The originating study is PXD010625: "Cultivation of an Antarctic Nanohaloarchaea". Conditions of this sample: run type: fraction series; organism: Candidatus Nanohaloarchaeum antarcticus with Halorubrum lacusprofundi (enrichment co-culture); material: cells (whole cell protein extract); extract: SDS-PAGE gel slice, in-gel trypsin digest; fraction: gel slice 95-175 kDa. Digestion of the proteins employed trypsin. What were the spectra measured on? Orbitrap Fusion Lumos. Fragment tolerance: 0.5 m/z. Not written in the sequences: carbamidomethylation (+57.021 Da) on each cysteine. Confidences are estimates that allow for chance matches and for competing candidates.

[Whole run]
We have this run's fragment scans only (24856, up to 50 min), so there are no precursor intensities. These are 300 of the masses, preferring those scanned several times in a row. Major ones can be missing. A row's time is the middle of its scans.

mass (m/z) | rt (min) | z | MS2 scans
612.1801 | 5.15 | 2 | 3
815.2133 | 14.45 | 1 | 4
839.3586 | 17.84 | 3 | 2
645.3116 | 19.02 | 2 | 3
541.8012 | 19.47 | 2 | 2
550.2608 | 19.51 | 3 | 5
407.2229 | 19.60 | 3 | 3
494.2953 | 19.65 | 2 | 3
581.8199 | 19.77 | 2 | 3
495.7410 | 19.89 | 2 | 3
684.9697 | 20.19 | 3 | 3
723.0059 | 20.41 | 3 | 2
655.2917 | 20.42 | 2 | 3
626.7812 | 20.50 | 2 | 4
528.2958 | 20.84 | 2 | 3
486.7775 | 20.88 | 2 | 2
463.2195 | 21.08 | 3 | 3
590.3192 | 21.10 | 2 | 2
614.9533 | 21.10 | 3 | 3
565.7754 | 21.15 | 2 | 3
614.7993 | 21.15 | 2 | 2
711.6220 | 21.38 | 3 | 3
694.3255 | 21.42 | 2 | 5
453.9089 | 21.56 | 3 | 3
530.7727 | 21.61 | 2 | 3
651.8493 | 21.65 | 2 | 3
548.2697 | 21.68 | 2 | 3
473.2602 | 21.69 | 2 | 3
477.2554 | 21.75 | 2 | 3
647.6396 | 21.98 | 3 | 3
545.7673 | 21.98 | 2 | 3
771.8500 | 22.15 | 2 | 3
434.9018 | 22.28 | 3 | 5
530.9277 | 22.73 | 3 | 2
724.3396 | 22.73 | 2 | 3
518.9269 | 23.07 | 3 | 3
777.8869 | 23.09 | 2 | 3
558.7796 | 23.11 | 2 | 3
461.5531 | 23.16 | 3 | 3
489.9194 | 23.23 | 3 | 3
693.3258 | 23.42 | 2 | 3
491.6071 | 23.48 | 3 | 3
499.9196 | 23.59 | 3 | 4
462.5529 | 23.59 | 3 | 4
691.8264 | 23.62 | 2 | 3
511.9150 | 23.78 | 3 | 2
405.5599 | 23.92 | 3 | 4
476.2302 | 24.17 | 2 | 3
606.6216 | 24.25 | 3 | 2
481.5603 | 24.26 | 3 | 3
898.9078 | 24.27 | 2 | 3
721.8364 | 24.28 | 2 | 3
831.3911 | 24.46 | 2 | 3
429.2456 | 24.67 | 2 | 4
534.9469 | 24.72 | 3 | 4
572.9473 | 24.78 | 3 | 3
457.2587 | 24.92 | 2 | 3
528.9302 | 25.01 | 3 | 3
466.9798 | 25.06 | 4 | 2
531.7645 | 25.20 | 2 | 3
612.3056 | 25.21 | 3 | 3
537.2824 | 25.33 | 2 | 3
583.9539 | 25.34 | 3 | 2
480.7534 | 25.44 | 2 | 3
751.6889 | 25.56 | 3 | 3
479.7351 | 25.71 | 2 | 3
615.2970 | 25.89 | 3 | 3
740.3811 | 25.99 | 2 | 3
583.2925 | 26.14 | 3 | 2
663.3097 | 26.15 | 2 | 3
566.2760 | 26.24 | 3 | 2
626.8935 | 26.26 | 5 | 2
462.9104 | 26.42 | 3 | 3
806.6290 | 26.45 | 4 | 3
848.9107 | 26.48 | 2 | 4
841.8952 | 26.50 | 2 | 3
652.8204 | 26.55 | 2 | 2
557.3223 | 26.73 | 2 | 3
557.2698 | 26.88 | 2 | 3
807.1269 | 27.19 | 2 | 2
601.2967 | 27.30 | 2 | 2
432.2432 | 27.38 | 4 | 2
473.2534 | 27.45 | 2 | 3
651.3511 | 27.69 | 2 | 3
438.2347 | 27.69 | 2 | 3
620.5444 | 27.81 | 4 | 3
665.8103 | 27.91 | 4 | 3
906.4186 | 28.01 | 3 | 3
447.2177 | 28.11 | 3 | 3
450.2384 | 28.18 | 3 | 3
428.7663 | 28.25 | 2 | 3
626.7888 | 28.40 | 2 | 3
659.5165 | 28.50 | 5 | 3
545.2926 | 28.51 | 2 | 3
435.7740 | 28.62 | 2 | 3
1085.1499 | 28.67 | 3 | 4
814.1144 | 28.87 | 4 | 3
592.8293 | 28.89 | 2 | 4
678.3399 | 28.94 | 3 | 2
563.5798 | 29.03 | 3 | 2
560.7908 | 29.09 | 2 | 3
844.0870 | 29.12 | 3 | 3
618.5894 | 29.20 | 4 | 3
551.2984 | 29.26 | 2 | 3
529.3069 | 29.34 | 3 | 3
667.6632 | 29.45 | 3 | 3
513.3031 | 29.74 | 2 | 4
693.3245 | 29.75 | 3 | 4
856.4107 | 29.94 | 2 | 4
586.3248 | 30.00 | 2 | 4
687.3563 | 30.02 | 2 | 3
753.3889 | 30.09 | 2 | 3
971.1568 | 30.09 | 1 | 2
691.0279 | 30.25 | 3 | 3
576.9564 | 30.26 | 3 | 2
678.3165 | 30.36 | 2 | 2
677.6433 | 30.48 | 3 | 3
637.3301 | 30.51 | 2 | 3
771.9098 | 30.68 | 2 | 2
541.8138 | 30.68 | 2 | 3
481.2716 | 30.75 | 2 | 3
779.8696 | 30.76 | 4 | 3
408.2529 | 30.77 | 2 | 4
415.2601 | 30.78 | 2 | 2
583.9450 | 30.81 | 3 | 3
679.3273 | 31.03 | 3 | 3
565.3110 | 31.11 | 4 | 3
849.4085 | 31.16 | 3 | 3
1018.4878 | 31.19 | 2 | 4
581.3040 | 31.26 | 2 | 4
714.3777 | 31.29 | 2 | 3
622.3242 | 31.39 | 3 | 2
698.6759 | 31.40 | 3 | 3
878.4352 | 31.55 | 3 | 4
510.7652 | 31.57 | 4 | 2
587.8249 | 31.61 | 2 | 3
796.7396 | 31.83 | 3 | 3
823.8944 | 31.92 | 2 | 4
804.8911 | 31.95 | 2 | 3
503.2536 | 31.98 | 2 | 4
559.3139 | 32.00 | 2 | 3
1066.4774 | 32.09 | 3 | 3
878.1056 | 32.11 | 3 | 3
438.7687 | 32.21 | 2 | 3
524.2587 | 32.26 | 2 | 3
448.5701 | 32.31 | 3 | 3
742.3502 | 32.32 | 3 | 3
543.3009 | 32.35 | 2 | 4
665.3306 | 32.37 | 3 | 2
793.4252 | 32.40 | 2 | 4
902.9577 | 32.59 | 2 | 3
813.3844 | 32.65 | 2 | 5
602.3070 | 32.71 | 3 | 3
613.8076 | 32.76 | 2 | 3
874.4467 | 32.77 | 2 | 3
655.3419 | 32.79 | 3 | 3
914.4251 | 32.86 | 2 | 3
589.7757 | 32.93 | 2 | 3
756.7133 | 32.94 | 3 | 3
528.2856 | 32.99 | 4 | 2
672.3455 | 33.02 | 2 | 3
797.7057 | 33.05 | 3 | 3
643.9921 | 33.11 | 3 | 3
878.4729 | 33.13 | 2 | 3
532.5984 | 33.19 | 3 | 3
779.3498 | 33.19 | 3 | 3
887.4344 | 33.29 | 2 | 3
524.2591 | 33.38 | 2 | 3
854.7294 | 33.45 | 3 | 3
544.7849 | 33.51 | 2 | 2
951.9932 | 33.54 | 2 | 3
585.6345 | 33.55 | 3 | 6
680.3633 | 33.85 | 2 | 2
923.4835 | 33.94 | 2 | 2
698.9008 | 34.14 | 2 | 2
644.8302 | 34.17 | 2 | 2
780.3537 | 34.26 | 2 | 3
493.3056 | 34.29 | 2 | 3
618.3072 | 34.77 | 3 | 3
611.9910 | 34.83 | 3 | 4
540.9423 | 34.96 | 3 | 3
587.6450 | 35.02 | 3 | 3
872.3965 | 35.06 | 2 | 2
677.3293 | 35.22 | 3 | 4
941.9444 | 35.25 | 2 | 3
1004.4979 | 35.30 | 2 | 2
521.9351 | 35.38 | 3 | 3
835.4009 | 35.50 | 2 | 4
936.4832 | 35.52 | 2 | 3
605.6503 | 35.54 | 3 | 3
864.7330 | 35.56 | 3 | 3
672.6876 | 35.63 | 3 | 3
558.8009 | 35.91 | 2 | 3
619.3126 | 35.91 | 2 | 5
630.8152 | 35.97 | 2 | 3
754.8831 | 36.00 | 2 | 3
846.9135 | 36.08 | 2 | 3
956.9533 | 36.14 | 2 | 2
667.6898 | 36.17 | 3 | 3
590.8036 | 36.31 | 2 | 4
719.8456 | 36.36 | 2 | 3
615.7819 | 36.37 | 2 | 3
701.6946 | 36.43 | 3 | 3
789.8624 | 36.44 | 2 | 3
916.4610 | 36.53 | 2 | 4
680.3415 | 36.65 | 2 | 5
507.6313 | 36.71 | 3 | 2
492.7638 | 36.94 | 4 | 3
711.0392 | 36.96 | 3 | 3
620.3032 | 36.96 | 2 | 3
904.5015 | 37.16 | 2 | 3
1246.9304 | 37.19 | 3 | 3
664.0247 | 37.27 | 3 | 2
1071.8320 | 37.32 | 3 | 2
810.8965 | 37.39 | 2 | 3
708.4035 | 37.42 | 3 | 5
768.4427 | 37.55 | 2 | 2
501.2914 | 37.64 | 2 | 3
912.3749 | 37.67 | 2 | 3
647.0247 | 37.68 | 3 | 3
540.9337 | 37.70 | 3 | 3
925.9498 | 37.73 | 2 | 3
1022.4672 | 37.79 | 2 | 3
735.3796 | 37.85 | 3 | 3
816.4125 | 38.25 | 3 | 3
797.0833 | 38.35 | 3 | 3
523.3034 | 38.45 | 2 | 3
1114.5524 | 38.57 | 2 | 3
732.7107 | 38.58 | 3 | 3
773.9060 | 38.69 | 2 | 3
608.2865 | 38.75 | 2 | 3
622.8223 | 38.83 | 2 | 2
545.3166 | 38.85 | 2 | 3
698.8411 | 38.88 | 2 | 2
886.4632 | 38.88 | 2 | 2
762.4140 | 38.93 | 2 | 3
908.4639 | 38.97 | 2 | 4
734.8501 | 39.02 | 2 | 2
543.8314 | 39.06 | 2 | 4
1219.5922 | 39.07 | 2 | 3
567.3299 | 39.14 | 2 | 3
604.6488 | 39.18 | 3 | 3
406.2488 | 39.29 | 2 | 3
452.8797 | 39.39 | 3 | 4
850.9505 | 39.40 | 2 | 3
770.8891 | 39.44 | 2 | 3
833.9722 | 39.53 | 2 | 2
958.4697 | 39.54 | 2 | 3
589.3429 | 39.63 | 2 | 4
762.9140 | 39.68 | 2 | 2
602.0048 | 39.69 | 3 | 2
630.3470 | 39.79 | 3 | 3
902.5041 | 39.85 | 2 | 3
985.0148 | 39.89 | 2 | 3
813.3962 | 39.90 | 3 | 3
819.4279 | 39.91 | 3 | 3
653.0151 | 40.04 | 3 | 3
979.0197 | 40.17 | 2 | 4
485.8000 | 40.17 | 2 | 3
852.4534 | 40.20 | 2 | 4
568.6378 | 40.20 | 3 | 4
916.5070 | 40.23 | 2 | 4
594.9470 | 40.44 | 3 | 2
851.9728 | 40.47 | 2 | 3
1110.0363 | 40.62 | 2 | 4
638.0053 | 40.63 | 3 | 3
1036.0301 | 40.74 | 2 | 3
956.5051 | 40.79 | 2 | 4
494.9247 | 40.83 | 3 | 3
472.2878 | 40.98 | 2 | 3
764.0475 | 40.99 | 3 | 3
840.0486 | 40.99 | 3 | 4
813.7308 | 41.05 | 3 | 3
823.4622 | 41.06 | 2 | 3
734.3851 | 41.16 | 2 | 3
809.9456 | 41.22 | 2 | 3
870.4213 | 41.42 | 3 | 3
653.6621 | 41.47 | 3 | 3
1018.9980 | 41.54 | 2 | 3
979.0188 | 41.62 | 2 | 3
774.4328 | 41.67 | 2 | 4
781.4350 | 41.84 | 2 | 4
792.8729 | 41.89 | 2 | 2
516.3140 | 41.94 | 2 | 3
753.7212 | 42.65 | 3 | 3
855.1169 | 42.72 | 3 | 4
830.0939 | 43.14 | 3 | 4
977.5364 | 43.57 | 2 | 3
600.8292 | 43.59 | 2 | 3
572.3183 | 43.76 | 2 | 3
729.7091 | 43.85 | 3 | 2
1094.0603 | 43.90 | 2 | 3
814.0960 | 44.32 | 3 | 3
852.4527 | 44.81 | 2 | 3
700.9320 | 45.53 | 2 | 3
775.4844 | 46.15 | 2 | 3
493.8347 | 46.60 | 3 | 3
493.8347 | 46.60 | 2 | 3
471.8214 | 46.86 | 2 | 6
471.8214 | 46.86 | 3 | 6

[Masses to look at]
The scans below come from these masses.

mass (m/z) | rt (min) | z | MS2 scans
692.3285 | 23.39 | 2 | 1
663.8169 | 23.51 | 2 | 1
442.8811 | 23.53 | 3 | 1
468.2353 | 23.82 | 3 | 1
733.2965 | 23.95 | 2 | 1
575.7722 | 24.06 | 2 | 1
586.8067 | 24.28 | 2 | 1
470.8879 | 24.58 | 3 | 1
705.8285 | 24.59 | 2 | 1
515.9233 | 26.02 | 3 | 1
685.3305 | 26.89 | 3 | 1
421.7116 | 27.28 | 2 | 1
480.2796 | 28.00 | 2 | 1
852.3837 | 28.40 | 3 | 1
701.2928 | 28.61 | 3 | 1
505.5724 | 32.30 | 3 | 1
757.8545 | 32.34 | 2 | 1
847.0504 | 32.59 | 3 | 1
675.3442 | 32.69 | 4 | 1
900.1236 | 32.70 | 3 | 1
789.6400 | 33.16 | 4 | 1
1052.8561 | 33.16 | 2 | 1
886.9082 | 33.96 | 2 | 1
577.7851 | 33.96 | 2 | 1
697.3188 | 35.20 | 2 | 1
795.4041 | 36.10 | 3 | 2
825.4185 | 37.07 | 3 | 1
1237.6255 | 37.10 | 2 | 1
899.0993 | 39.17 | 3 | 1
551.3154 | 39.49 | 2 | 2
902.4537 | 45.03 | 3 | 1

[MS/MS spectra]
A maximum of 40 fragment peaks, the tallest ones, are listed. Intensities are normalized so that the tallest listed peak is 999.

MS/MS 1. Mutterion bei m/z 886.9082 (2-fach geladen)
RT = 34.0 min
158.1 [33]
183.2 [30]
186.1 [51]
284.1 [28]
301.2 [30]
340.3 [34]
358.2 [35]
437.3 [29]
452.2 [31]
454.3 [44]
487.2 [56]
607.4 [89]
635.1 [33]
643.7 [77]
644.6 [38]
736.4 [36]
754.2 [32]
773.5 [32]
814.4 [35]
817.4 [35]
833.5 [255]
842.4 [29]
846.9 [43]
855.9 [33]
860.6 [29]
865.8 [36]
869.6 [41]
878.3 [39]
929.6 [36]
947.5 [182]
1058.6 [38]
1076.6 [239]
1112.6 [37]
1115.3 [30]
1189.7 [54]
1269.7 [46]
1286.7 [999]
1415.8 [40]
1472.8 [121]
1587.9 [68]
Top candidate: NADGEPIENPEGLFDR [firm, 99%]
Fragment ions: b2 at 186.1, b3-NH3 at 284.1, b3 at 301.2, b4-H2O at 340.3, b4 at 358.2, y3 at 437.3, b5 at 487.2, y5 at 607.4, y6 at 736.4, y7 at 833.5, y8-H2O at 929.6, y8 at 947.5, y9-H2O at 1058.6, y9 at 1076.6, y10 at 1189.7, y11-NH3 at 1269.7, y11 at 1286.7, y12 at 1415.8, y13 at 1472.8, y14 at 1587.9

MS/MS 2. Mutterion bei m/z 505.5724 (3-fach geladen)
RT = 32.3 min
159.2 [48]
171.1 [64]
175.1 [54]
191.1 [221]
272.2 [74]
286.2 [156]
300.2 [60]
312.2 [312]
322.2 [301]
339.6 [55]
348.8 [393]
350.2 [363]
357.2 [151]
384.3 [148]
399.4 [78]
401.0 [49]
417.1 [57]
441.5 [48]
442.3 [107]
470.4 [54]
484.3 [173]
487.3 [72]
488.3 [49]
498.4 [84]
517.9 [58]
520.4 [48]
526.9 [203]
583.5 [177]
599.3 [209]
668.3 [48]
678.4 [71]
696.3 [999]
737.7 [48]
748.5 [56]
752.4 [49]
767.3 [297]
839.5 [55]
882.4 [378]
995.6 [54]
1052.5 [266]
Top candidate: YWIGLDAPDGDHR [firm, 99%]
Fragment ions: immonium W at 159.2, y1 at 175.1, y5^2+ at 300.2, y2 at 312.2, a2 at 322.2, y6^2+ at 348.8, b2 at 350.2, y7^2+ at 384.3, y4 at 484.3, y9^2+ at 498.4, y10-H2O^2+ at 517.9, b4 at 520.4, y10^2+ at 526.9, y11^2+ at 583.5, y5 at 599.3, y6-H2O at 678.4, y6 at 696.3, b6 at 748.5, y7 at 767.3, y8 at 882.4, y9 at 995.6, y10 at 1052.5

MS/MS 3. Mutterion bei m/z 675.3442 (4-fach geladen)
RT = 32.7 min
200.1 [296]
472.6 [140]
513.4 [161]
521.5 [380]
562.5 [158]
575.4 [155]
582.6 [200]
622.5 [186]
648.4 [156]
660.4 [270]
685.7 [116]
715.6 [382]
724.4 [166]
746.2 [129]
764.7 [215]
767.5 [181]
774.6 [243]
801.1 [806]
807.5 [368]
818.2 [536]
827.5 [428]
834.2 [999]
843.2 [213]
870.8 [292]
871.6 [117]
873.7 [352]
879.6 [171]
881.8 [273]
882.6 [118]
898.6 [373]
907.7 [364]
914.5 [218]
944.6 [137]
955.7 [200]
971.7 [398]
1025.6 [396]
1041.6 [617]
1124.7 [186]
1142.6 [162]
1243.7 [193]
Top candidate: AQVTEDIKEGVVWTTPHFAAASANR [firm, 99%]
Fragment ions: b2 at 200.1, y10^2+ at 521.5, y16^3+ at 562.5, y12^2+ at 622.5, y18^3+ at 648.4, y7 at 660.4, y13^2+ at 715.6, y20^3+ at 724.4, y14^2+ at 764.7, y22^3+ at 801.1, y8 at 807.5, y23^3+ or y16-H2O^2+ at 834.2, y16^2+ at 843.2, y17-H2O^2+ at 898.6, y17^2+ at 907.7, y9 at 944.6, y18^2+ at 971.7, y10 at 1041.6, y11-H2O at 1124.7, y11 at 1142.6, y12 at 1243.7

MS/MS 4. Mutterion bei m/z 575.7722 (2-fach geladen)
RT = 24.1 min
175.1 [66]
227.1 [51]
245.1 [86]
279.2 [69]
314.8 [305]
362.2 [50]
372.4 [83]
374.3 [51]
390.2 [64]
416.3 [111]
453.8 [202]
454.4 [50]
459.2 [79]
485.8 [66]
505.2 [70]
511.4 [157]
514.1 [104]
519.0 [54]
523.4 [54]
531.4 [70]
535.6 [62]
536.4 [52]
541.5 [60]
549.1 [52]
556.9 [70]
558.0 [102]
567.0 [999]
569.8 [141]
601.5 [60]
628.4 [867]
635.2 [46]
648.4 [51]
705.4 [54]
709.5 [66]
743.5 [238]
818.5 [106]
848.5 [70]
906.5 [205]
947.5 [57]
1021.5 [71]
Top candidate: EDYDPDKLR [firm, 99%]
Fragment ions: y1 at 175.1, b2-H2O at 227.1, b2 at 245.1, y5^2+ at 314.8, y6^2+ at 372.4, b3-H2O at 390.2, y3 at 416.3, y7^2+ at 453.8, b4-H2O at 505.2, y8^2+ at 511.4, y4 at 531.4, p-H2O^2+ at 567.0, y5 at 628.4, y6 at 743.5, y7 at 906.5, y8 at 1021.5

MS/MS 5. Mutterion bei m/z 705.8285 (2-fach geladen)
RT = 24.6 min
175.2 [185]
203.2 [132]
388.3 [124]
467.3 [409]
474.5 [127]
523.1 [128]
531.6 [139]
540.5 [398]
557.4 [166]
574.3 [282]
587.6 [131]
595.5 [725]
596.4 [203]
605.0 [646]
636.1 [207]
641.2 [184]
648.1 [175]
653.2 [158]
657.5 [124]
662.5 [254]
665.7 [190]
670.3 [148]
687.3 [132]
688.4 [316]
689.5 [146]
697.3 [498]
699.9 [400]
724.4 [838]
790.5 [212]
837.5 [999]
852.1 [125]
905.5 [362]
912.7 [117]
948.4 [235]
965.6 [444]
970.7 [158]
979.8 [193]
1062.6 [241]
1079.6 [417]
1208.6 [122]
Top candidate: SDENQLEKYER [firm, 99%]
Fragment ions: y1 or a2 at 175.2, b2 at 203.2, y3 at 467.3, y7-H2O^2+ at 474.5, y8^2+ at 540.5, b5 at 574.3, y4 at 595.5, y4 iso1 at 596.4, y9^2+ at 605.0, y10^2+ at 662.5, b6-NH3 at 670.3, b6 at 687.3, p-H2O^2+ at 697.3, y5 at 724.4, y6 at 837.5, y7 at 965.6, y8-NH3 at 1062.6, y8 at 1079.6, y9 at 1208.6

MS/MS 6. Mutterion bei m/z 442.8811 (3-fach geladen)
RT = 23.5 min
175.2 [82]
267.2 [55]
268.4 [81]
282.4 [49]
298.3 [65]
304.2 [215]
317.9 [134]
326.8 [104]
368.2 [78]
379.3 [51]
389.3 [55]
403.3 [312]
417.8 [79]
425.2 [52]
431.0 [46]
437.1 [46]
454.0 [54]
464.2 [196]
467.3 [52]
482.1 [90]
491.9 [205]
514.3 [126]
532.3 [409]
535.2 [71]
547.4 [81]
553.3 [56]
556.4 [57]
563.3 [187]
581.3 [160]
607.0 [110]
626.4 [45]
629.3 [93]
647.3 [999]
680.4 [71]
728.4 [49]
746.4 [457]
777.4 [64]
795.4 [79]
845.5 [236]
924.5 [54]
Top candidate: GGTEHVVDEVER [firm, 99%]
Fragment ions: y1 at 175.2, b6-H2O^2+ at 282.4, y2 at 304.2, b8-H2O^2+ at 389.3, y3 at 403.3, b5-H2O at 464.2, b5 at 482.1, y8^2+ at 491.9, y4-H2O at 514.3, y4 at 532.3, y9-H2O^2+ at 547.4, y9^2+ at 556.4, b6-H2O at 563.3, b6 at 581.3, y10^2+ at 607.0, y11-H2O^2+ at 626.4, y5-H2O at 629.3, y5 at 647.3, b7 at 680.4, y6-H2O at 728.4, y6 at 746.4, b8-H2O at 777.4, b8 at 795.4, y7 at 845.5, b9 at 924.5

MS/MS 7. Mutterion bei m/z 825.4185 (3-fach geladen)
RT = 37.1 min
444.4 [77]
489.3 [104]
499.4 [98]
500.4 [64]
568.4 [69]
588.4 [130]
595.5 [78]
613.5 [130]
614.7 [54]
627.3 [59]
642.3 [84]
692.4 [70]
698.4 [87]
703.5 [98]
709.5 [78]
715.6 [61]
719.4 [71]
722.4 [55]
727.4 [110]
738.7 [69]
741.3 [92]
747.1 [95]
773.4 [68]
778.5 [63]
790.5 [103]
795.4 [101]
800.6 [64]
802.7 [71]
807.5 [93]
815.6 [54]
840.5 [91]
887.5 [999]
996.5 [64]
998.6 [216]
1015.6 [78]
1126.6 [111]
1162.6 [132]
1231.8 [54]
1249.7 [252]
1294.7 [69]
Top candidate: VETGILNIGDNVSFQPSDVGGEVK [firm, 99%]
Fragment ions: y9^2+ at 444.4, y5 at 489.3, y6 at 588.4, b6-H2O at 595.5, b12^2+ or b6 at 613.5, y7 at 703.5, b7-H2O at 709.5, b7 at 727.4, y8-NH3 at 773.4, y8 at 790.5, b8 at 840.5, y9 at 887.5, y10-NH3 at 998.6, y10 at 1015.6, b11 at 1126.6, y11 at 1162.6, y12 at 1249.7, b13-H2O at 1294.7

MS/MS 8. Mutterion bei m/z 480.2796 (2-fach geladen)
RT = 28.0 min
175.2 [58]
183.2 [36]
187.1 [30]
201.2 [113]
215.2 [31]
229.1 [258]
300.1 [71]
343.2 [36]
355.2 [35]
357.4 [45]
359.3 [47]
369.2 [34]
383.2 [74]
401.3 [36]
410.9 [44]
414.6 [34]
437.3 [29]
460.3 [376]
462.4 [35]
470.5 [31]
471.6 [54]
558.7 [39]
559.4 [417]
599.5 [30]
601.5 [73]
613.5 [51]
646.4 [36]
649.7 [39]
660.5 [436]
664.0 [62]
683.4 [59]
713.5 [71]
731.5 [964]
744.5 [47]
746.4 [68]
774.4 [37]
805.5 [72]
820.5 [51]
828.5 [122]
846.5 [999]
Top candidate: IDATVTLAR [firm, 99%]
Fragment ions: y1 at 175.2, a2 at 201.2, b2 at 229.1, b3 at 300.1, y3 at 359.3, b4-H2O at 383.2, b4 at 401.3, y4 at 460.3, y5 at 559.4, b6 at 601.5, y6 at 660.5, y7-H2O at 713.5, y7 at 731.5, y8-H2O at 828.5, y8 at 846.5

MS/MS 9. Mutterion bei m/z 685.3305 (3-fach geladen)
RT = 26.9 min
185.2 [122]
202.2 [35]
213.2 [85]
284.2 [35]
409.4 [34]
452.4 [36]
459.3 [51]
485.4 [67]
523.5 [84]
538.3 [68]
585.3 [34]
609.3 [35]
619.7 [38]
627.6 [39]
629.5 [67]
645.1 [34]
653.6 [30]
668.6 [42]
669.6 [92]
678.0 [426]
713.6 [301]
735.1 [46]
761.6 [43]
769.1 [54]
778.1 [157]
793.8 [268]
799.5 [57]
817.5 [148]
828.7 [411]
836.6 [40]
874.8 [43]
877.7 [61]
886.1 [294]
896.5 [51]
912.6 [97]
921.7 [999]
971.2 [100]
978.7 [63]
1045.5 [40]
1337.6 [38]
Top candidate: IVADTEAPPDLDGEGDAGRR [firm, 99%]
Fragment ions: a2 at 185.2, b2 at 213.2, b3 at 284.2, y8^2+ at 409.4, y13^3+ at 452.4, y4 at 459.3, y10^2+ at 523.5, y13^2+ at 678.0, y14^2+ at 713.6, y15-H2O^2+ at 769.1, y15^2+ at 778.1, y8-H2O at 799.5, y8 at 817.5, y16^2+ at 828.7, y17^2+ at 886.1, y18-H2O^2+ at 912.6, y18^2+ at 921.7, y19^2+ at 971.2, y10 at 1045.5, y13-NH3 at 1337.6

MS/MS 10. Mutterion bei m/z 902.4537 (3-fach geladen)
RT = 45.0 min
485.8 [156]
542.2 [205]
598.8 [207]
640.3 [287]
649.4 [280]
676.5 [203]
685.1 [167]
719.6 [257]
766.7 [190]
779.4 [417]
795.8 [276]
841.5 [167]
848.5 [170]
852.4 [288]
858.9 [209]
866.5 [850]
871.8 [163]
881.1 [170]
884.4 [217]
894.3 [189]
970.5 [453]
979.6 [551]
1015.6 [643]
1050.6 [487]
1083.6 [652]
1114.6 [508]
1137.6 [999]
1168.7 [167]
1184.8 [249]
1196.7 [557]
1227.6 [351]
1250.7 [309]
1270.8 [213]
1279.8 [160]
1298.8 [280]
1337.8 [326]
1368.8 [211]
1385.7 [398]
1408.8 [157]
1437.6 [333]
Top candidate: ERPTELDELLTASLSALSEEASSTR [firm, 99%]
Fragment ions: b8^2+ at 485.8, b9^2+ at 542.2, b10^2+ at 598.8, b11^2+ at 649.4, b12^2+ at 685.1, b13-H2O^2+ at 719.6, y7 at 779.4, b7 at 841.5, y8-H2O at 848.5, y8 at 866.5, b8 at 970.5, y9 at 979.6, y10 at 1050.6, b9 at 1083.6, y11 at 1137.6, a10 at 1168.7, b10 at 1196.7, y12 at 1250.7, b11-H2O or y24-H2O^2+ at 1279.8, y13 at 1337.8, b12 at 1368.8, y14 at 1408.8

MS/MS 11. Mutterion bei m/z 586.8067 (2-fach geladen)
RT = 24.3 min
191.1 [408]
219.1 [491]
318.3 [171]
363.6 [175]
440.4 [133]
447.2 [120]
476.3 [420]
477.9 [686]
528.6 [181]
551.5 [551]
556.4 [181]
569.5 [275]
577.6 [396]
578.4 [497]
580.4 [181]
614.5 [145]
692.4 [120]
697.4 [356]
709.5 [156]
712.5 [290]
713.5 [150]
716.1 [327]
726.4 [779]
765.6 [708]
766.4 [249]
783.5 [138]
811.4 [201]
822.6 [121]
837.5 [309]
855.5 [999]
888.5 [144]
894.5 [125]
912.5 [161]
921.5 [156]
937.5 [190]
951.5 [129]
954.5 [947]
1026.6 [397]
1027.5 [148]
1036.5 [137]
Top candidate: AFVEHLNTNK [firm, 99%]
Fragment ions: a2 at 191.1, b2 at 219.1, b3 at 318.3, b4 at 447.2, y4 at 476.3, y8^2+ at 477.9, y9^2+ at 551.5, p-H2O^2+ at 577.6, b6 at 697.4, y6-NH3 at 709.5, y6 at 726.4, a7 at 783.5, b7 at 811.4, y7 at 855.5, b8-H2O at 894.5, b8 at 912.5, y8-NH3 at 937.5, y8 at 954.5, b9 at 1026.6, b9 iso1 at 1027.5

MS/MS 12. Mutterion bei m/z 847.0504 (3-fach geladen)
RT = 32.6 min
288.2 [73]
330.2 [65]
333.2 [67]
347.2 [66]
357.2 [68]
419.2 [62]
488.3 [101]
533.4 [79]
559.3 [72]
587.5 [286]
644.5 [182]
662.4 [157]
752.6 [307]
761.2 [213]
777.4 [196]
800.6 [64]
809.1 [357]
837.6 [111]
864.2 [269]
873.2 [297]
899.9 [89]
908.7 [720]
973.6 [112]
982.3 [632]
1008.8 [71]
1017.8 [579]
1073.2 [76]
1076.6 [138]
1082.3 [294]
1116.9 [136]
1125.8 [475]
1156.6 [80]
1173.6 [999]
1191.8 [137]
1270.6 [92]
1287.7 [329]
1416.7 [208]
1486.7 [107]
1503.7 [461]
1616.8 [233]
Top candidate: SAMSEAFAQLSENPGNKDEAESAR [firm, 99%]
Fragment ions: y3 at 333.2, b5-H2O at 488.3, y5 at 533.4, b6-H2O at 559.3, y11^2+ at 587.5, y12^2+ at 644.5, y6 at 662.4, y14^2+ at 752.6, b15^2+ at 761.2, y7 at 777.4, y15^2+ at 809.1, y16-H2O^2+ at 864.2, y16^2+ or b17-H2O^2+ at 873.2, y17-NH3^2+ or y17-H2O^2+ at 899.9, y17^2+ at 908.7, y18^2+ at 982.3, y19^2+ at 1017.8, y20-H2O^2+ at 1073.2, y10 at 1076.6, y20^2+ at 1082.3, y21-H2O^2+ at 1116.9, y21^2+ at 1125.8, y11-NH3 at 1156.6, y11 at 1173.6, y12-NH3 at 1270.6, y12 at 1287.7, y13 at 1416.7, y14-NH3 at 1486.7, y14 at 1503.7, y15 at 1616.8

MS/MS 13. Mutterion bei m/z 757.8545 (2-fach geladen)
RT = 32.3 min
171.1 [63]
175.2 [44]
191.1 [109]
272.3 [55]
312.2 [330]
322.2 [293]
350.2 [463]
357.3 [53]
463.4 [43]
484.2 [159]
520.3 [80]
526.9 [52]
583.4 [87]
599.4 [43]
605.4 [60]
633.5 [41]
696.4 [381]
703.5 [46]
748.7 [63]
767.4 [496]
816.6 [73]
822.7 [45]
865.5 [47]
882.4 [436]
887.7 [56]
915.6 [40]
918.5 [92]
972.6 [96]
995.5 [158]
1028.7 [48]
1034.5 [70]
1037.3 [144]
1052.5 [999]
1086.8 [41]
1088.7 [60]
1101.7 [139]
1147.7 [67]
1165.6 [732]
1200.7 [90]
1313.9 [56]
The same neutral mass as scan 2, at another charge and at about the same time. The peaks in common include scan 2's y5, y6, y7, y8, y9, y10, y10^2+ and y11^2+.
Top candidate: YWIGLDAPDGDHR [firm, 99%]
Fragment ions: y1 at 175.2, y2 at 312.2, a2 at 322.2, b2 at 350.2, b3 at 463.4, y4 at 484.2, b4 at 520.3, y10^2+ at 526.9, y11^2+ at 583.4, y5 at 599.4, a5 at 605.4, b5 at 633.5, y6 at 696.4, y7 at 767.4, y8-NH3 at 865.5, y8 at 882.4, y9 at 995.5, y10-H2O at 1034.5, y10 at 1052.5, b10 at 1088.7, y11-H2O at 1147.7, y11 at 1165.6

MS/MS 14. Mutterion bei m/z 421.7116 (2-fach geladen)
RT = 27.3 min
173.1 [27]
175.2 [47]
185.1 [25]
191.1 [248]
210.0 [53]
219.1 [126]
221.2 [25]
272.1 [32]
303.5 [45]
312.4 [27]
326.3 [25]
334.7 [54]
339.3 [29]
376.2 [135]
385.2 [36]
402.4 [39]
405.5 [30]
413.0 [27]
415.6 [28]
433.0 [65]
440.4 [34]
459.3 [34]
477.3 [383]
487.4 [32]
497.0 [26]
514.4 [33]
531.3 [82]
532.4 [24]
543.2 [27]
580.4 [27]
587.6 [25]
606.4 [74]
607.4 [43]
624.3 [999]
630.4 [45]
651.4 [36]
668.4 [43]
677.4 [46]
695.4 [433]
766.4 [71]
Top candidate: FAFTSNR [firm, 99%]
Fragment ions: y1 at 175.2, a2 at 191.1, b2 at 219.1, y2-NH3 at 272.1, y3 at 376.2, y4-H2O at 459.3, y4 at 477.3, y5-H2O at 606.4, y5 at 624.3, b6 at 668.4, y6-H2O at 677.4, y6 at 695.4

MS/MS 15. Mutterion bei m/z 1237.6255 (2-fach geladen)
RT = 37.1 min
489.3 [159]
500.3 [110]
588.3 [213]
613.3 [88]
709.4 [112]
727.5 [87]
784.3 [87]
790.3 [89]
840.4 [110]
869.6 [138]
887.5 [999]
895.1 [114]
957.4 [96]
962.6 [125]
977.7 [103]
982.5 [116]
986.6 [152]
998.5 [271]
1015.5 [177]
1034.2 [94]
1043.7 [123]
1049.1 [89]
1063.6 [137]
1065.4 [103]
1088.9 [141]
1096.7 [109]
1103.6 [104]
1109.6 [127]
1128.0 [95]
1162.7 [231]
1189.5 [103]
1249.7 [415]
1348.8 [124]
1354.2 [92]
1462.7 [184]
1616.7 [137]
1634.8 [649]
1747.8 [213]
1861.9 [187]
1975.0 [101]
Same neutral mass as scan 7, in a different charge state and at about the same time. Recurring here: that scan's b8, y5, y6, y8, y9, y10, y11 and y12.
Top candidate: VETGILNIGDNVSFQPSDVGGEVK [firm, 99%]
Fragment ions: y5 at 489.3, b5 at 500.3, y6 at 588.3, b6 at 613.3, b7-H2O at 709.4, b7 at 727.5, y8 at 790.3, b8 at 840.4, a9 at 869.6, y9 at 887.5, y10-NH3 at 998.5, y10 at 1015.5, b11-NH3 at 1109.6, y11 at 1162.7, y12 at 1249.7, y13 at 1348.8, y14 at 1462.7, y16-H2O at 1616.7, y16 at 1634.8, y17 at 1747.8, y18 at 1861.9, y19 at 1975.0

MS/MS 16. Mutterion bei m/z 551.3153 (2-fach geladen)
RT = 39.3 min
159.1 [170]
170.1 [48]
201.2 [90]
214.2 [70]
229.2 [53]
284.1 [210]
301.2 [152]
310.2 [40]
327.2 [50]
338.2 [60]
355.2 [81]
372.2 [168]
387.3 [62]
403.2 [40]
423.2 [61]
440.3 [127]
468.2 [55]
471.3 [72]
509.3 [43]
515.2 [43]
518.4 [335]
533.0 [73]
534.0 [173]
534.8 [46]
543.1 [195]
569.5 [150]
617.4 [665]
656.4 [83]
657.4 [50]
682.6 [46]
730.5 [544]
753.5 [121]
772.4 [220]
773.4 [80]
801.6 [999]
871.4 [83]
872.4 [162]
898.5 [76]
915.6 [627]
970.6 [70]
Top candidate: WNALVMVLR [firm, 99%]
Fragment ions: b2-NH3 at 284.1, b2 at 301.2, b3-NH3 at 355.2, b3 at 372.2, y3 at 387.3, b4-NH3 at 468.2, y4 at 518.4, y5 at 617.4, y6 at 730.5, y7 at 801.6, y8-NH3 at 898.5, y8 at 915.6

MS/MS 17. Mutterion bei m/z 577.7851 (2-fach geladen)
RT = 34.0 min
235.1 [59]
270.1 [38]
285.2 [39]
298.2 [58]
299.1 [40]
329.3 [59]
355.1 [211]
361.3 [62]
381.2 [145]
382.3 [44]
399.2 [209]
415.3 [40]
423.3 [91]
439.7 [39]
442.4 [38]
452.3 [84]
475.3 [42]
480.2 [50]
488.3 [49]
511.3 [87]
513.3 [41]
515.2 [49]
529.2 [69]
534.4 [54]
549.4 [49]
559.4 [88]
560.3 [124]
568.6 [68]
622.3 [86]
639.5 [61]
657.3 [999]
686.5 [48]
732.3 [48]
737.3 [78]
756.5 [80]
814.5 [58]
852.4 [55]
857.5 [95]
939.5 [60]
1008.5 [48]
Top candidate: [Gln->pyro-Glu]-QWTVPHFEK [firm, 99%]
Fragment ions: a2 at 270.1, b2 at 298.2, y5^2+ at 329.3, b3-H2O at 381.2, b3-H2O iso1 at 382.3, b3 at 399.2, y3 at 423.3, b4-H2O at 480.2, y4 at 560.3, y5-H2O at 639.5, y5 at 657.3, b6 at 732.3, y6 at 756.5, y7 at 857.5, b8 at 1008.5

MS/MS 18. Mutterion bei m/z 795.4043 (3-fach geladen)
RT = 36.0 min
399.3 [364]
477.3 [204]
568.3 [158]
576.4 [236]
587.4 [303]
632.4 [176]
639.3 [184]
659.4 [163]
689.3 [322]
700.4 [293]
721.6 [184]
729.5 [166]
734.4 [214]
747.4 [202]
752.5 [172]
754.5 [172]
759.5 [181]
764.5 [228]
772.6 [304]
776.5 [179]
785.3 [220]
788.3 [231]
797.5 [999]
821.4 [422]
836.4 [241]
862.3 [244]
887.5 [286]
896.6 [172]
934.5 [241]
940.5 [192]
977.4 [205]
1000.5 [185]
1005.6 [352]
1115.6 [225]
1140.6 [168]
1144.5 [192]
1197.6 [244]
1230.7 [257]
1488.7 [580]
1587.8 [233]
Top candidate: RYLPEIDLDDEEVPPSLIDR [firm, 99%]
Fragment ions: y7^2+ at 399.3, b5 at 659.4, y6 at 700.4, b6-H2O at 754.5, b6 at 772.6, y7 at 797.5, b7 at 887.5, y8 at 896.6, b8 at 1000.5, b9 at 1115.6, b10 at 1230.7, b12 at 1488.7, b13 at 1587.8

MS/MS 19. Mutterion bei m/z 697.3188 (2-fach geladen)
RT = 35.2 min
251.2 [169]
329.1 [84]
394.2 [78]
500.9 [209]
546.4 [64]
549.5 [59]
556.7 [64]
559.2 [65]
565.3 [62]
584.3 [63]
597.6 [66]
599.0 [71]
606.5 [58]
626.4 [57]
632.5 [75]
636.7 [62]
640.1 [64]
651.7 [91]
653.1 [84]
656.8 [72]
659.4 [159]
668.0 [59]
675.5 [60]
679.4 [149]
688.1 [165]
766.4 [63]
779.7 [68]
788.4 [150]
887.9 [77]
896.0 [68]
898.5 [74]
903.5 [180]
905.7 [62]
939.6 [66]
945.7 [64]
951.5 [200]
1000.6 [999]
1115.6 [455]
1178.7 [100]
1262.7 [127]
Top candidate: MFDPDELEEIR [firm, 99%]
Fragment ions: a2 at 251.2, b3 at 394.2, y8^2+ at 500.9, y4 at 546.4, y9-H2O^2+ at 549.5, b5 at 606.5, y5 at 659.4, p-H2O^2+ at 688.1, y6 at 788.4, y7 at 903.5, y8 at 1000.6, y9 at 1115.6, y10 at 1262.7

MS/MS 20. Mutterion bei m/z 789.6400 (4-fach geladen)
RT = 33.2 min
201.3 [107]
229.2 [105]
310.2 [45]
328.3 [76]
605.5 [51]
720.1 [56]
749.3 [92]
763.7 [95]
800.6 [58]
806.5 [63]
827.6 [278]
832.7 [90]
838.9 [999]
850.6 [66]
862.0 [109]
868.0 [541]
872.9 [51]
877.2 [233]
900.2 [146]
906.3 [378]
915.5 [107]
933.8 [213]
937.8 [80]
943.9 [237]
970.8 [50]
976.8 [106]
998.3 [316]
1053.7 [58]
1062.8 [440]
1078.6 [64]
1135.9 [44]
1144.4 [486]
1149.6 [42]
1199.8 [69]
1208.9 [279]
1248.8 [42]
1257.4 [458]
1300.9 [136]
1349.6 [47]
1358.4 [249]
Top candidate: EVVLDSPEYEEIVSKNDREAALYETTR [firm, 99%]
Fragment ions: a2 at 201.3, b2 at 229.2, b3-H2O at 310.2, b3 at 328.3, y10^2+ at 605.5, y12^2+ at 720.1, y14^2+ at 827.6, y21-H2O^3+ or y21-NH3^3+ at 832.7, b15-H2O^2+ at 850.6, y15^2+ at 877.2, y16^2+ at 933.8, y24-H2O^3+ or y24-NH3^3+ at 937.8, y24^3+ at 943.9, y25^3+ at 976.8, y17^2+ at 998.3, y18^2+ at 1062.8, y19^2+ at 1144.4, y20-H2O^2+ at 1199.8, y20^2+ at 1208.9, y21^2+ at 1257.4, y22^2+ at 1300.9, y23^2+ at 1358.4

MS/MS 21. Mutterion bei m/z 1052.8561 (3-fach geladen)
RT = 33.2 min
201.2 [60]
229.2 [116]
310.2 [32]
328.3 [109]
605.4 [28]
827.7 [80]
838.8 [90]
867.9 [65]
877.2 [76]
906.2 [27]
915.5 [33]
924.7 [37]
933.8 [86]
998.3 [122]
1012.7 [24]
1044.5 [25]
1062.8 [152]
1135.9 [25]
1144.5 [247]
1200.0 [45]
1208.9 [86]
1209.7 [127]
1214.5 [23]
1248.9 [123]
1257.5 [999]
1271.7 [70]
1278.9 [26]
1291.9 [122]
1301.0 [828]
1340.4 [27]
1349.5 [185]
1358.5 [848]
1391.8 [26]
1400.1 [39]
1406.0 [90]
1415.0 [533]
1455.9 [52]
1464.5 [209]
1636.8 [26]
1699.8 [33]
Against scan 20, this peptide measures about 1.02 Da heavier. Shared peaks include that scan's y10^2+, y16^2+, y17^2+, y18^2+, y20^2+, y21^2+, y22^2+ and y23^2+.
Top candidate: EVVLDSPEYEEIVSKN[Deamidated]DREAALYETTR [fair, 65%]; or EVVLDSPEYEEIVSKNDREAALYETTR via the M+1 peak [speculative, 25%]
Fragment ions, assuming the first: a2 at 201.2, b2 at 229.2, b3-H2O at 310.2, b3 at 328.3, y10^2+ at 605.4, y21^3+ at 838.8, y22^3+ at 867.9, y23^3+ at 906.2, y8 at 924.7, y16^2+ at 933.8, y17^2+ at 998.3, y18^2+ at 1062.8, y19^2+ or b20-NH3^2+ at 1144.5, y20^2+ at 1208.9, y10 at 1209.7, y21-H2O^2+ at 1248.9, y21^2+ at 1257.5, y22^2+ at 1301.0, y23^2+ at 1358.5, y24^2+ at 1415.0, y25-H2O^2+ at 1455.9, y25^2+ at 1464.5, y14-H2O at 1636.8, b15-H2O at 1699.8

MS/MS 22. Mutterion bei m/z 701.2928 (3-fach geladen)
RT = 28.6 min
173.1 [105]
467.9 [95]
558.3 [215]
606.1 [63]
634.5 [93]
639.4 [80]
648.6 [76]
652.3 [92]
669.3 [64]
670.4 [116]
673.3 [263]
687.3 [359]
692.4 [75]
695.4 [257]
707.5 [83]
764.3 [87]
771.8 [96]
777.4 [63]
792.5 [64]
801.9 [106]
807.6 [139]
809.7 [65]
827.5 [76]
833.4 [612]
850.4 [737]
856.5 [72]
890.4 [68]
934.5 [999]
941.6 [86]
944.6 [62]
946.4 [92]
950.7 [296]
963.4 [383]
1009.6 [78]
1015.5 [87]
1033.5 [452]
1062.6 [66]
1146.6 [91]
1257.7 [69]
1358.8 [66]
Top candidate: no reliable match

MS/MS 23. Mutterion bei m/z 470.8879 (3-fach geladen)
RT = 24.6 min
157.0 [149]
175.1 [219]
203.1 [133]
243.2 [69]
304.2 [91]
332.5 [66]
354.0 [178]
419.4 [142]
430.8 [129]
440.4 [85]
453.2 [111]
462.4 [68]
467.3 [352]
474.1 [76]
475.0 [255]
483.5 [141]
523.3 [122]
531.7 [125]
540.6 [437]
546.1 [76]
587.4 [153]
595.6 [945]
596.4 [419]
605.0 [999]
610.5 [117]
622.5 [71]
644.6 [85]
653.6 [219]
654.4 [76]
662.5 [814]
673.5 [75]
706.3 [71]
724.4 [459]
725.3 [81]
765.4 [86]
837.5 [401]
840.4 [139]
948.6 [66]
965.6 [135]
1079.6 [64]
Same neutral mass as scan 5, in a different charge state and at about the same time. Recurring here: that scan's y3, y5, y6, y7, y8, y8^2+, y9^2+ and y10^2+.
Top candidate: SDENQLEKYER [firm, 99%]
Fragment ions: y1 at 175.1, b2 at 203.1, y2 at 304.2, y5-H2O^2+ at 354.0, y6^2+ at 419.4, y3 at 467.3, y7-H2O^2+ at 474.1, y7^2+ at 483.5, y8^2+ at 540.6, y9^2+ at 605.0, y10-H2O^2+ at 653.6, y10^2+ at 662.5, y5-H2O at 706.3, y5 at 724.4, y5 iso1 at 725.3, y6 at 837.5, y7-NH3 at 948.6, y7 at 965.6, y8 at 1079.6

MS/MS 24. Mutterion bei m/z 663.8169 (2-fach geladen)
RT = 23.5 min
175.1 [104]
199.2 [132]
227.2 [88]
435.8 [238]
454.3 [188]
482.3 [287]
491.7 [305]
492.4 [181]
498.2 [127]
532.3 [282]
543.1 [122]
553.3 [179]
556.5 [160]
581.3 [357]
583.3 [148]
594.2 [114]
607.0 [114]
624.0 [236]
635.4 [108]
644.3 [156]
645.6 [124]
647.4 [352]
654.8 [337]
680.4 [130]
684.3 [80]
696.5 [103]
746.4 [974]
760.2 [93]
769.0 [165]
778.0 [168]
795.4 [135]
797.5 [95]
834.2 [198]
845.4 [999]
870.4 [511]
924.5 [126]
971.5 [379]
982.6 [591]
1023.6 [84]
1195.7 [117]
Same neutral mass as scan 6, in a different charge state and at about the same time. Recurring here: scan 6's y1, y4, y5, y6, y7, y8^2+, y9^2+ and y10^2+.
Top candidate: GGTEHVVDEVER [firm, 99%]
Fragment ions: y1 at 175.1, a5 at 454.3, b5 at 482.3, y8^2+ at 491.7, y4 at 532.3, a6 at 553.3, y9^2+ at 556.5, b6 at 581.3, y10^2+ at 607.0, y11^2+ at 635.4, y5 at 647.4, p-H2O^2+ at 654.8, b7 at 680.4, y6 at 746.4, b8 at 795.4, y7 at 845.4, b9 at 924.5, y8 at 982.6, b10 at 1023.6, y10-NH3 at 1195.7

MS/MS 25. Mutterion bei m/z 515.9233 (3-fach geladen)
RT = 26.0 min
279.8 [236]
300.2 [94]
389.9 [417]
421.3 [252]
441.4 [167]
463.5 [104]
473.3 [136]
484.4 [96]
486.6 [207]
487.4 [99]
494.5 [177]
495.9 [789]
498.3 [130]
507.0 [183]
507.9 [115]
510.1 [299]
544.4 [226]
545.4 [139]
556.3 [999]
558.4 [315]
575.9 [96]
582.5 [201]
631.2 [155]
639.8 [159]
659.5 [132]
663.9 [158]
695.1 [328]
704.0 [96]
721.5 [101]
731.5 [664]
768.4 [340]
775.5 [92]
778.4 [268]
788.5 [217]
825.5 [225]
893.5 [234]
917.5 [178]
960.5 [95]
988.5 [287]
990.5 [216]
Top candidate: no peptide assigned

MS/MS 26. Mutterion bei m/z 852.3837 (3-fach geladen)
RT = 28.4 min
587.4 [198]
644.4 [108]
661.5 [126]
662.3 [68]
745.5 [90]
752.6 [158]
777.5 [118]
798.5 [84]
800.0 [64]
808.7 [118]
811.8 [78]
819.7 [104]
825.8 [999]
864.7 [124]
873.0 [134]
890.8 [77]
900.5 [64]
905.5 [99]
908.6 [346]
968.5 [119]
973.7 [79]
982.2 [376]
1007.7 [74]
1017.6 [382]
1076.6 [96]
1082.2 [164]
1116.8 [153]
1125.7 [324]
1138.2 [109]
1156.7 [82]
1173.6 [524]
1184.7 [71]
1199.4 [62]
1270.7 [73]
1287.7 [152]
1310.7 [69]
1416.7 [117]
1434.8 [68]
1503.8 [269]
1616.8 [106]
Compared with scan 12, this peptide measures about 16.00 Da heavier. The peaks in common include scan 12's y14^2+, y15, y15^2+, y17^2+, y18^2+, y19^2+, y20^2+ and y21^2+.
Top candidate: SAM[Oxidation]SEAFAQLSENPGNKDEAESAR [firm, 99%]
Fragment ions: y11^2+ at 587.4, y12^2+ or y6-H2O at 644.4, y14^2+ at 752.6, y7 at 777.5, y15^2+ at 808.7, b16^2+ at 825.8, y16^2+ at 873.0, y8 at 905.5, y17^2+ at 908.6, y18^2+ at 982.2, y19^2+ at 1017.6, y10 at 1076.6, y20^2+ at 1082.2, y21-H2O^2+ at 1116.8, y21^2+ at 1125.7, y11-NH3 at 1156.7, y11 at 1173.6, y22^2+ at 1199.4, y12-NH3 at 1270.7, y12 at 1287.7, y13 at 1416.7, y14 at 1503.8, y15 at 1616.8

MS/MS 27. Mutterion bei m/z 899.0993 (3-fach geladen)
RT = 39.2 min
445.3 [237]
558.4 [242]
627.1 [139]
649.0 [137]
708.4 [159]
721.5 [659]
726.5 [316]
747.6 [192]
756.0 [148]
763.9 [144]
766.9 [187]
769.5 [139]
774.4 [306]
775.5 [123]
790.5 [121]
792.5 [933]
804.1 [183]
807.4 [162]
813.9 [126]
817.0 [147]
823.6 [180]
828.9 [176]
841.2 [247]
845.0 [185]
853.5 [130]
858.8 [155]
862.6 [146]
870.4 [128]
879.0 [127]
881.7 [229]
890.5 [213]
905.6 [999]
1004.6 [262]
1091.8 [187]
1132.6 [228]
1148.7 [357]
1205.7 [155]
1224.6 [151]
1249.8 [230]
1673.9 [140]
Top candidate: IEDGPDVDYQADQTGSVIAYLAQAR [firm, 99%]
Fragment ions: y4 at 445.3, y5 at 558.4, b7-H2O at 708.4, y6 at 721.5, b7 at 726.5, b14^2+ or y7-H2O at 774.4, y7 at 792.5, b8-H2O at 823.6, y8 at 905.6, y9 or b9 at 1004.6, y10 at 1091.8, b10 at 1132.6, y11 at 1148.7, y12 at 1249.8, y16-H2O or b16-H2O at 1673.9

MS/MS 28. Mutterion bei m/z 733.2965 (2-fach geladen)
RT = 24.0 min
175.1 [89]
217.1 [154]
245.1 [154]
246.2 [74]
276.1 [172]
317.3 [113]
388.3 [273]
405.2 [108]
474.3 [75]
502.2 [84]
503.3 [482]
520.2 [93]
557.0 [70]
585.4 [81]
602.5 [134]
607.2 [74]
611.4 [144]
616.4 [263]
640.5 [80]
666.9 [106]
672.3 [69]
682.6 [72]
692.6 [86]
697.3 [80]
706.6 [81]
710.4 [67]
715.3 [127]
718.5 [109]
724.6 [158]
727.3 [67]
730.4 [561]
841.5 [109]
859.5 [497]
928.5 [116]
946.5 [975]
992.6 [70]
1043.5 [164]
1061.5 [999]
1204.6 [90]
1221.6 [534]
Top candidate: DECDSENLDAAAR [firm, 99%]
Fragment ions: y1 at 175.1, a2 at 217.1, b2 at 245.1, y2 at 246.2, y3 at 317.3, y4 at 388.3, b3 at 405.2, b4-H2O at 502.2, y5 at 503.3, b4 at 520.2, y11-H2O^2+ at 602.5, b5 at 607.2, y11^2+ at 611.4, y6 at 616.4, y12-H2O^2+ at 666.9, p-H2O^2+ at 724.6, y7 at 730.4, y8-H2O at 841.5, y8 at 859.5, y9-H2O at 928.5, y9 at 946.5, y10-H2O at 1043.5, y10 at 1061.5, y11-NH3 at 1204.6, y11 at 1221.6

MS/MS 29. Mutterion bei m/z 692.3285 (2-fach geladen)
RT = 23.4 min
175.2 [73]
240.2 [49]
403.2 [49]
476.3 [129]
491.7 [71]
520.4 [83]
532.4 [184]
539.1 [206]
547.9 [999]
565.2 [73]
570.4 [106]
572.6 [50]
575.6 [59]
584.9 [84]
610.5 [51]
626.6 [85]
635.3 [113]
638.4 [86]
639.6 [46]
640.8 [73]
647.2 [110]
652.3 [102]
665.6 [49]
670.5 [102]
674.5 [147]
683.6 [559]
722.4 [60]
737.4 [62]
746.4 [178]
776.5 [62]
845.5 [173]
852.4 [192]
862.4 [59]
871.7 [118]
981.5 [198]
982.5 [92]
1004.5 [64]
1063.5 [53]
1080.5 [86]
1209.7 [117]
Top candidate: no peptide assigned

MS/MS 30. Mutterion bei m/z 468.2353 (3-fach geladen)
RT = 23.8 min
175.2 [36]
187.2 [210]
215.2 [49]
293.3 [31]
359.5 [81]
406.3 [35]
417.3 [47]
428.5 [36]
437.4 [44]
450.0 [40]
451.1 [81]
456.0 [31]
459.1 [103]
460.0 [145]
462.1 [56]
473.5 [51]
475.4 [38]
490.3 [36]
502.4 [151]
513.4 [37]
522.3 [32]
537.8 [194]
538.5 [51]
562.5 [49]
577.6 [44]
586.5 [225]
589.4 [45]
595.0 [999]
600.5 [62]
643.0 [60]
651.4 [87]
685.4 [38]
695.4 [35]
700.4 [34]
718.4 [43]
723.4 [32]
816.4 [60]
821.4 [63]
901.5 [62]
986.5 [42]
Top candidate: TLNAGLDQ[Deamidated]ERER [good, 95%]
Fragment ions: y1 at 175.2, a2 at 187.2, b2 at 215.2, y6^2+ at 417.3, y8^2+ at 502.4, y9^2+ at 537.8, y4 at 589.4, y10^2+ at 595.0, y11^2+ at 651.4, b7 at 685.4, y5-H2O at 700.4, y5 at 718.4, y6-NH3 at 816.4, y8-NH3 at 986.5

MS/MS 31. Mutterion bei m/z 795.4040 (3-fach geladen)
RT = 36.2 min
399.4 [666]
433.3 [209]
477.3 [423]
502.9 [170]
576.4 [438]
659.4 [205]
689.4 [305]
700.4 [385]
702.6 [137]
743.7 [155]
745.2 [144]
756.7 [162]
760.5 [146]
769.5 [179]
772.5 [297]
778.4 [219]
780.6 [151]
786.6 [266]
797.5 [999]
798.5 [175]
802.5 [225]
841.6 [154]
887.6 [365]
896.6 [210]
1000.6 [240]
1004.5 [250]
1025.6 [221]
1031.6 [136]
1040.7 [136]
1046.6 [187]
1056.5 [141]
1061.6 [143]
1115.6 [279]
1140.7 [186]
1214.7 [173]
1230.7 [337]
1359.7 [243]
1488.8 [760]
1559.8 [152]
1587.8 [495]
Same precursor as scan 18 and at about the same time. The peaks in common include scan 18's b9, b10, b12, b13, y6, y7, y7^2+ and y8.
Top candidate: RYLPEIDLDDEEVPPSLIDR [firm, 99%]
Fragment ions: y7^2+ at 399.4, b3 at 433.3, b5 at 659.4, y6 at 700.4, b12^2+ at 745.2, b6 at 772.5, y7 at 797.5, y7 iso1 at 798.5, b7 at 887.6, y8 at 896.6, b8 at 1000.6, y9 at 1025.6, b9 at 1115.6, b10 at 1230.7, b11 at 1359.7, b12 at 1488.8, b13 at 1587.8

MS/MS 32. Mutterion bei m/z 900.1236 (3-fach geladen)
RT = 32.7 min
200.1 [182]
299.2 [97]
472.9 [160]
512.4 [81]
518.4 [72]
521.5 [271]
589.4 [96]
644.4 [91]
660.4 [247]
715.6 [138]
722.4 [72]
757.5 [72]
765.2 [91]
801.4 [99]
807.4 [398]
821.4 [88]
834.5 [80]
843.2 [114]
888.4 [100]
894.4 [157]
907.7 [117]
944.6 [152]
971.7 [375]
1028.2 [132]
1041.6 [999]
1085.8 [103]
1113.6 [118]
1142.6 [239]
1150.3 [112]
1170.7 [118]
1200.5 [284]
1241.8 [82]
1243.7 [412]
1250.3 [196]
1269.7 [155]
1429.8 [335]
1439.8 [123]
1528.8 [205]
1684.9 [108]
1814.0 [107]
The same neutral mass as scan 3, at another charge and at about the same time. The peaks in common include scan 3's y10^2+, y11, y12, y13^2+, y14^2+, y16^2+, y17^2+ and y18^2+.
Top candidate: AQVTEDIKEGVVWTTPHFAAASANR [firm, 99%]
Fragment ions: b2 at 200.1, b3 at 299.2, y9^2+ at 472.9, b5-NH3 or y10-H2O^2+ at 512.4, y5 at 518.4, y10^2+ at 521.5, y6 at 589.4, b6 at 644.4, y7 at 660.4, y13^2+ at 715.6, b7 at 757.5, y14^2+ at 765.2, y8 at 807.4, y16^2+ at 843.2, p-H2O^3+ at 894.4, y17^2+ at 907.7, y9 at 944.6, y18^2+ at 971.7, y19^2+ at 1028.2, y10 at 1041.6, y20^2+ at 1085.8, y11 at 1142.6, y21^2+ at 1150.3, b11 at 1170.7, y22^2+ at 1200.5, y12 at 1243.7, y23^2+ at 1250.3, b12 at 1269.7, y13 at 1429.8, y14 at 1528.8, y16 at 1684.9, y17 at 1814.0

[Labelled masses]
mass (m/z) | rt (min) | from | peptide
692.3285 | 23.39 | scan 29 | unassigned
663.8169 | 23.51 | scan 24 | GGTEHVVDEVER
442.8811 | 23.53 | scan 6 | GGTEHVVDEVER
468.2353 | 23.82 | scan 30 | TLNAGLDQ[Deamidated]ERER
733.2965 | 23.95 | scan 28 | DECDSENLDAAAR
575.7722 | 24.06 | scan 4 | EDYDPDKLR
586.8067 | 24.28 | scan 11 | AFVEHLNTNK
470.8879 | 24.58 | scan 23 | SDENQLEKYER
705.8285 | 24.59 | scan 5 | SDENQLEKYER
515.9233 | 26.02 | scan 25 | unassigned
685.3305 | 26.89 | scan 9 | IVADTEAPPDLDGEGDAGRR
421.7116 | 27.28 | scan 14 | FAFTSNR
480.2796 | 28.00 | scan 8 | IDATVTLAR
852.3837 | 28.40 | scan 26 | SAM[Oxidation]SEAFAQLSENPGNKDEAESAR
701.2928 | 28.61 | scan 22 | unassigned
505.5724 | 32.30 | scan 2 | YWIGLDAPDGDHR
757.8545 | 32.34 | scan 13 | YWIGLDAPDGDHR
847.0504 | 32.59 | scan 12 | SAMSEAFAQLSENPGNKDEAESAR
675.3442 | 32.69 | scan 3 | AQVTEDIKEGVVWTTPHFAAASANR
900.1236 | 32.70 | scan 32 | AQVTEDIKEGVVWTTPHFAAASANR
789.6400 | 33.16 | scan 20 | EVVLDSPEYEEIVSKNDREAALYETTR
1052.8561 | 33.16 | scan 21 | EVVLDSPEYEEIVSKN[Deamidated]DREAALYETTR (uncertain)
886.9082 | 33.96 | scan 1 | NADGEPIENPEGLFDR
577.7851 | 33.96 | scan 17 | [Gln->pyro-Glu]-QWTVPHFEK
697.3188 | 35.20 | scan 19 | MFDPDELEEIR
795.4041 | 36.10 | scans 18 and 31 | RYLPEIDLDDEEVPPSLIDR
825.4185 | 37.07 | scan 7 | VETGILNIGDNVSFQPSDVGGEVK
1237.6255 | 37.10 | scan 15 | VETGILNIGDNVSFQPSDVGGEVK
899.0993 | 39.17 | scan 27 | IEDGPDVDYQADQTGSVIAYLAQAR
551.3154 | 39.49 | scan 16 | WNALVMVLR
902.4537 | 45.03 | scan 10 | ERPTELDELLTASLSALSEEASSTR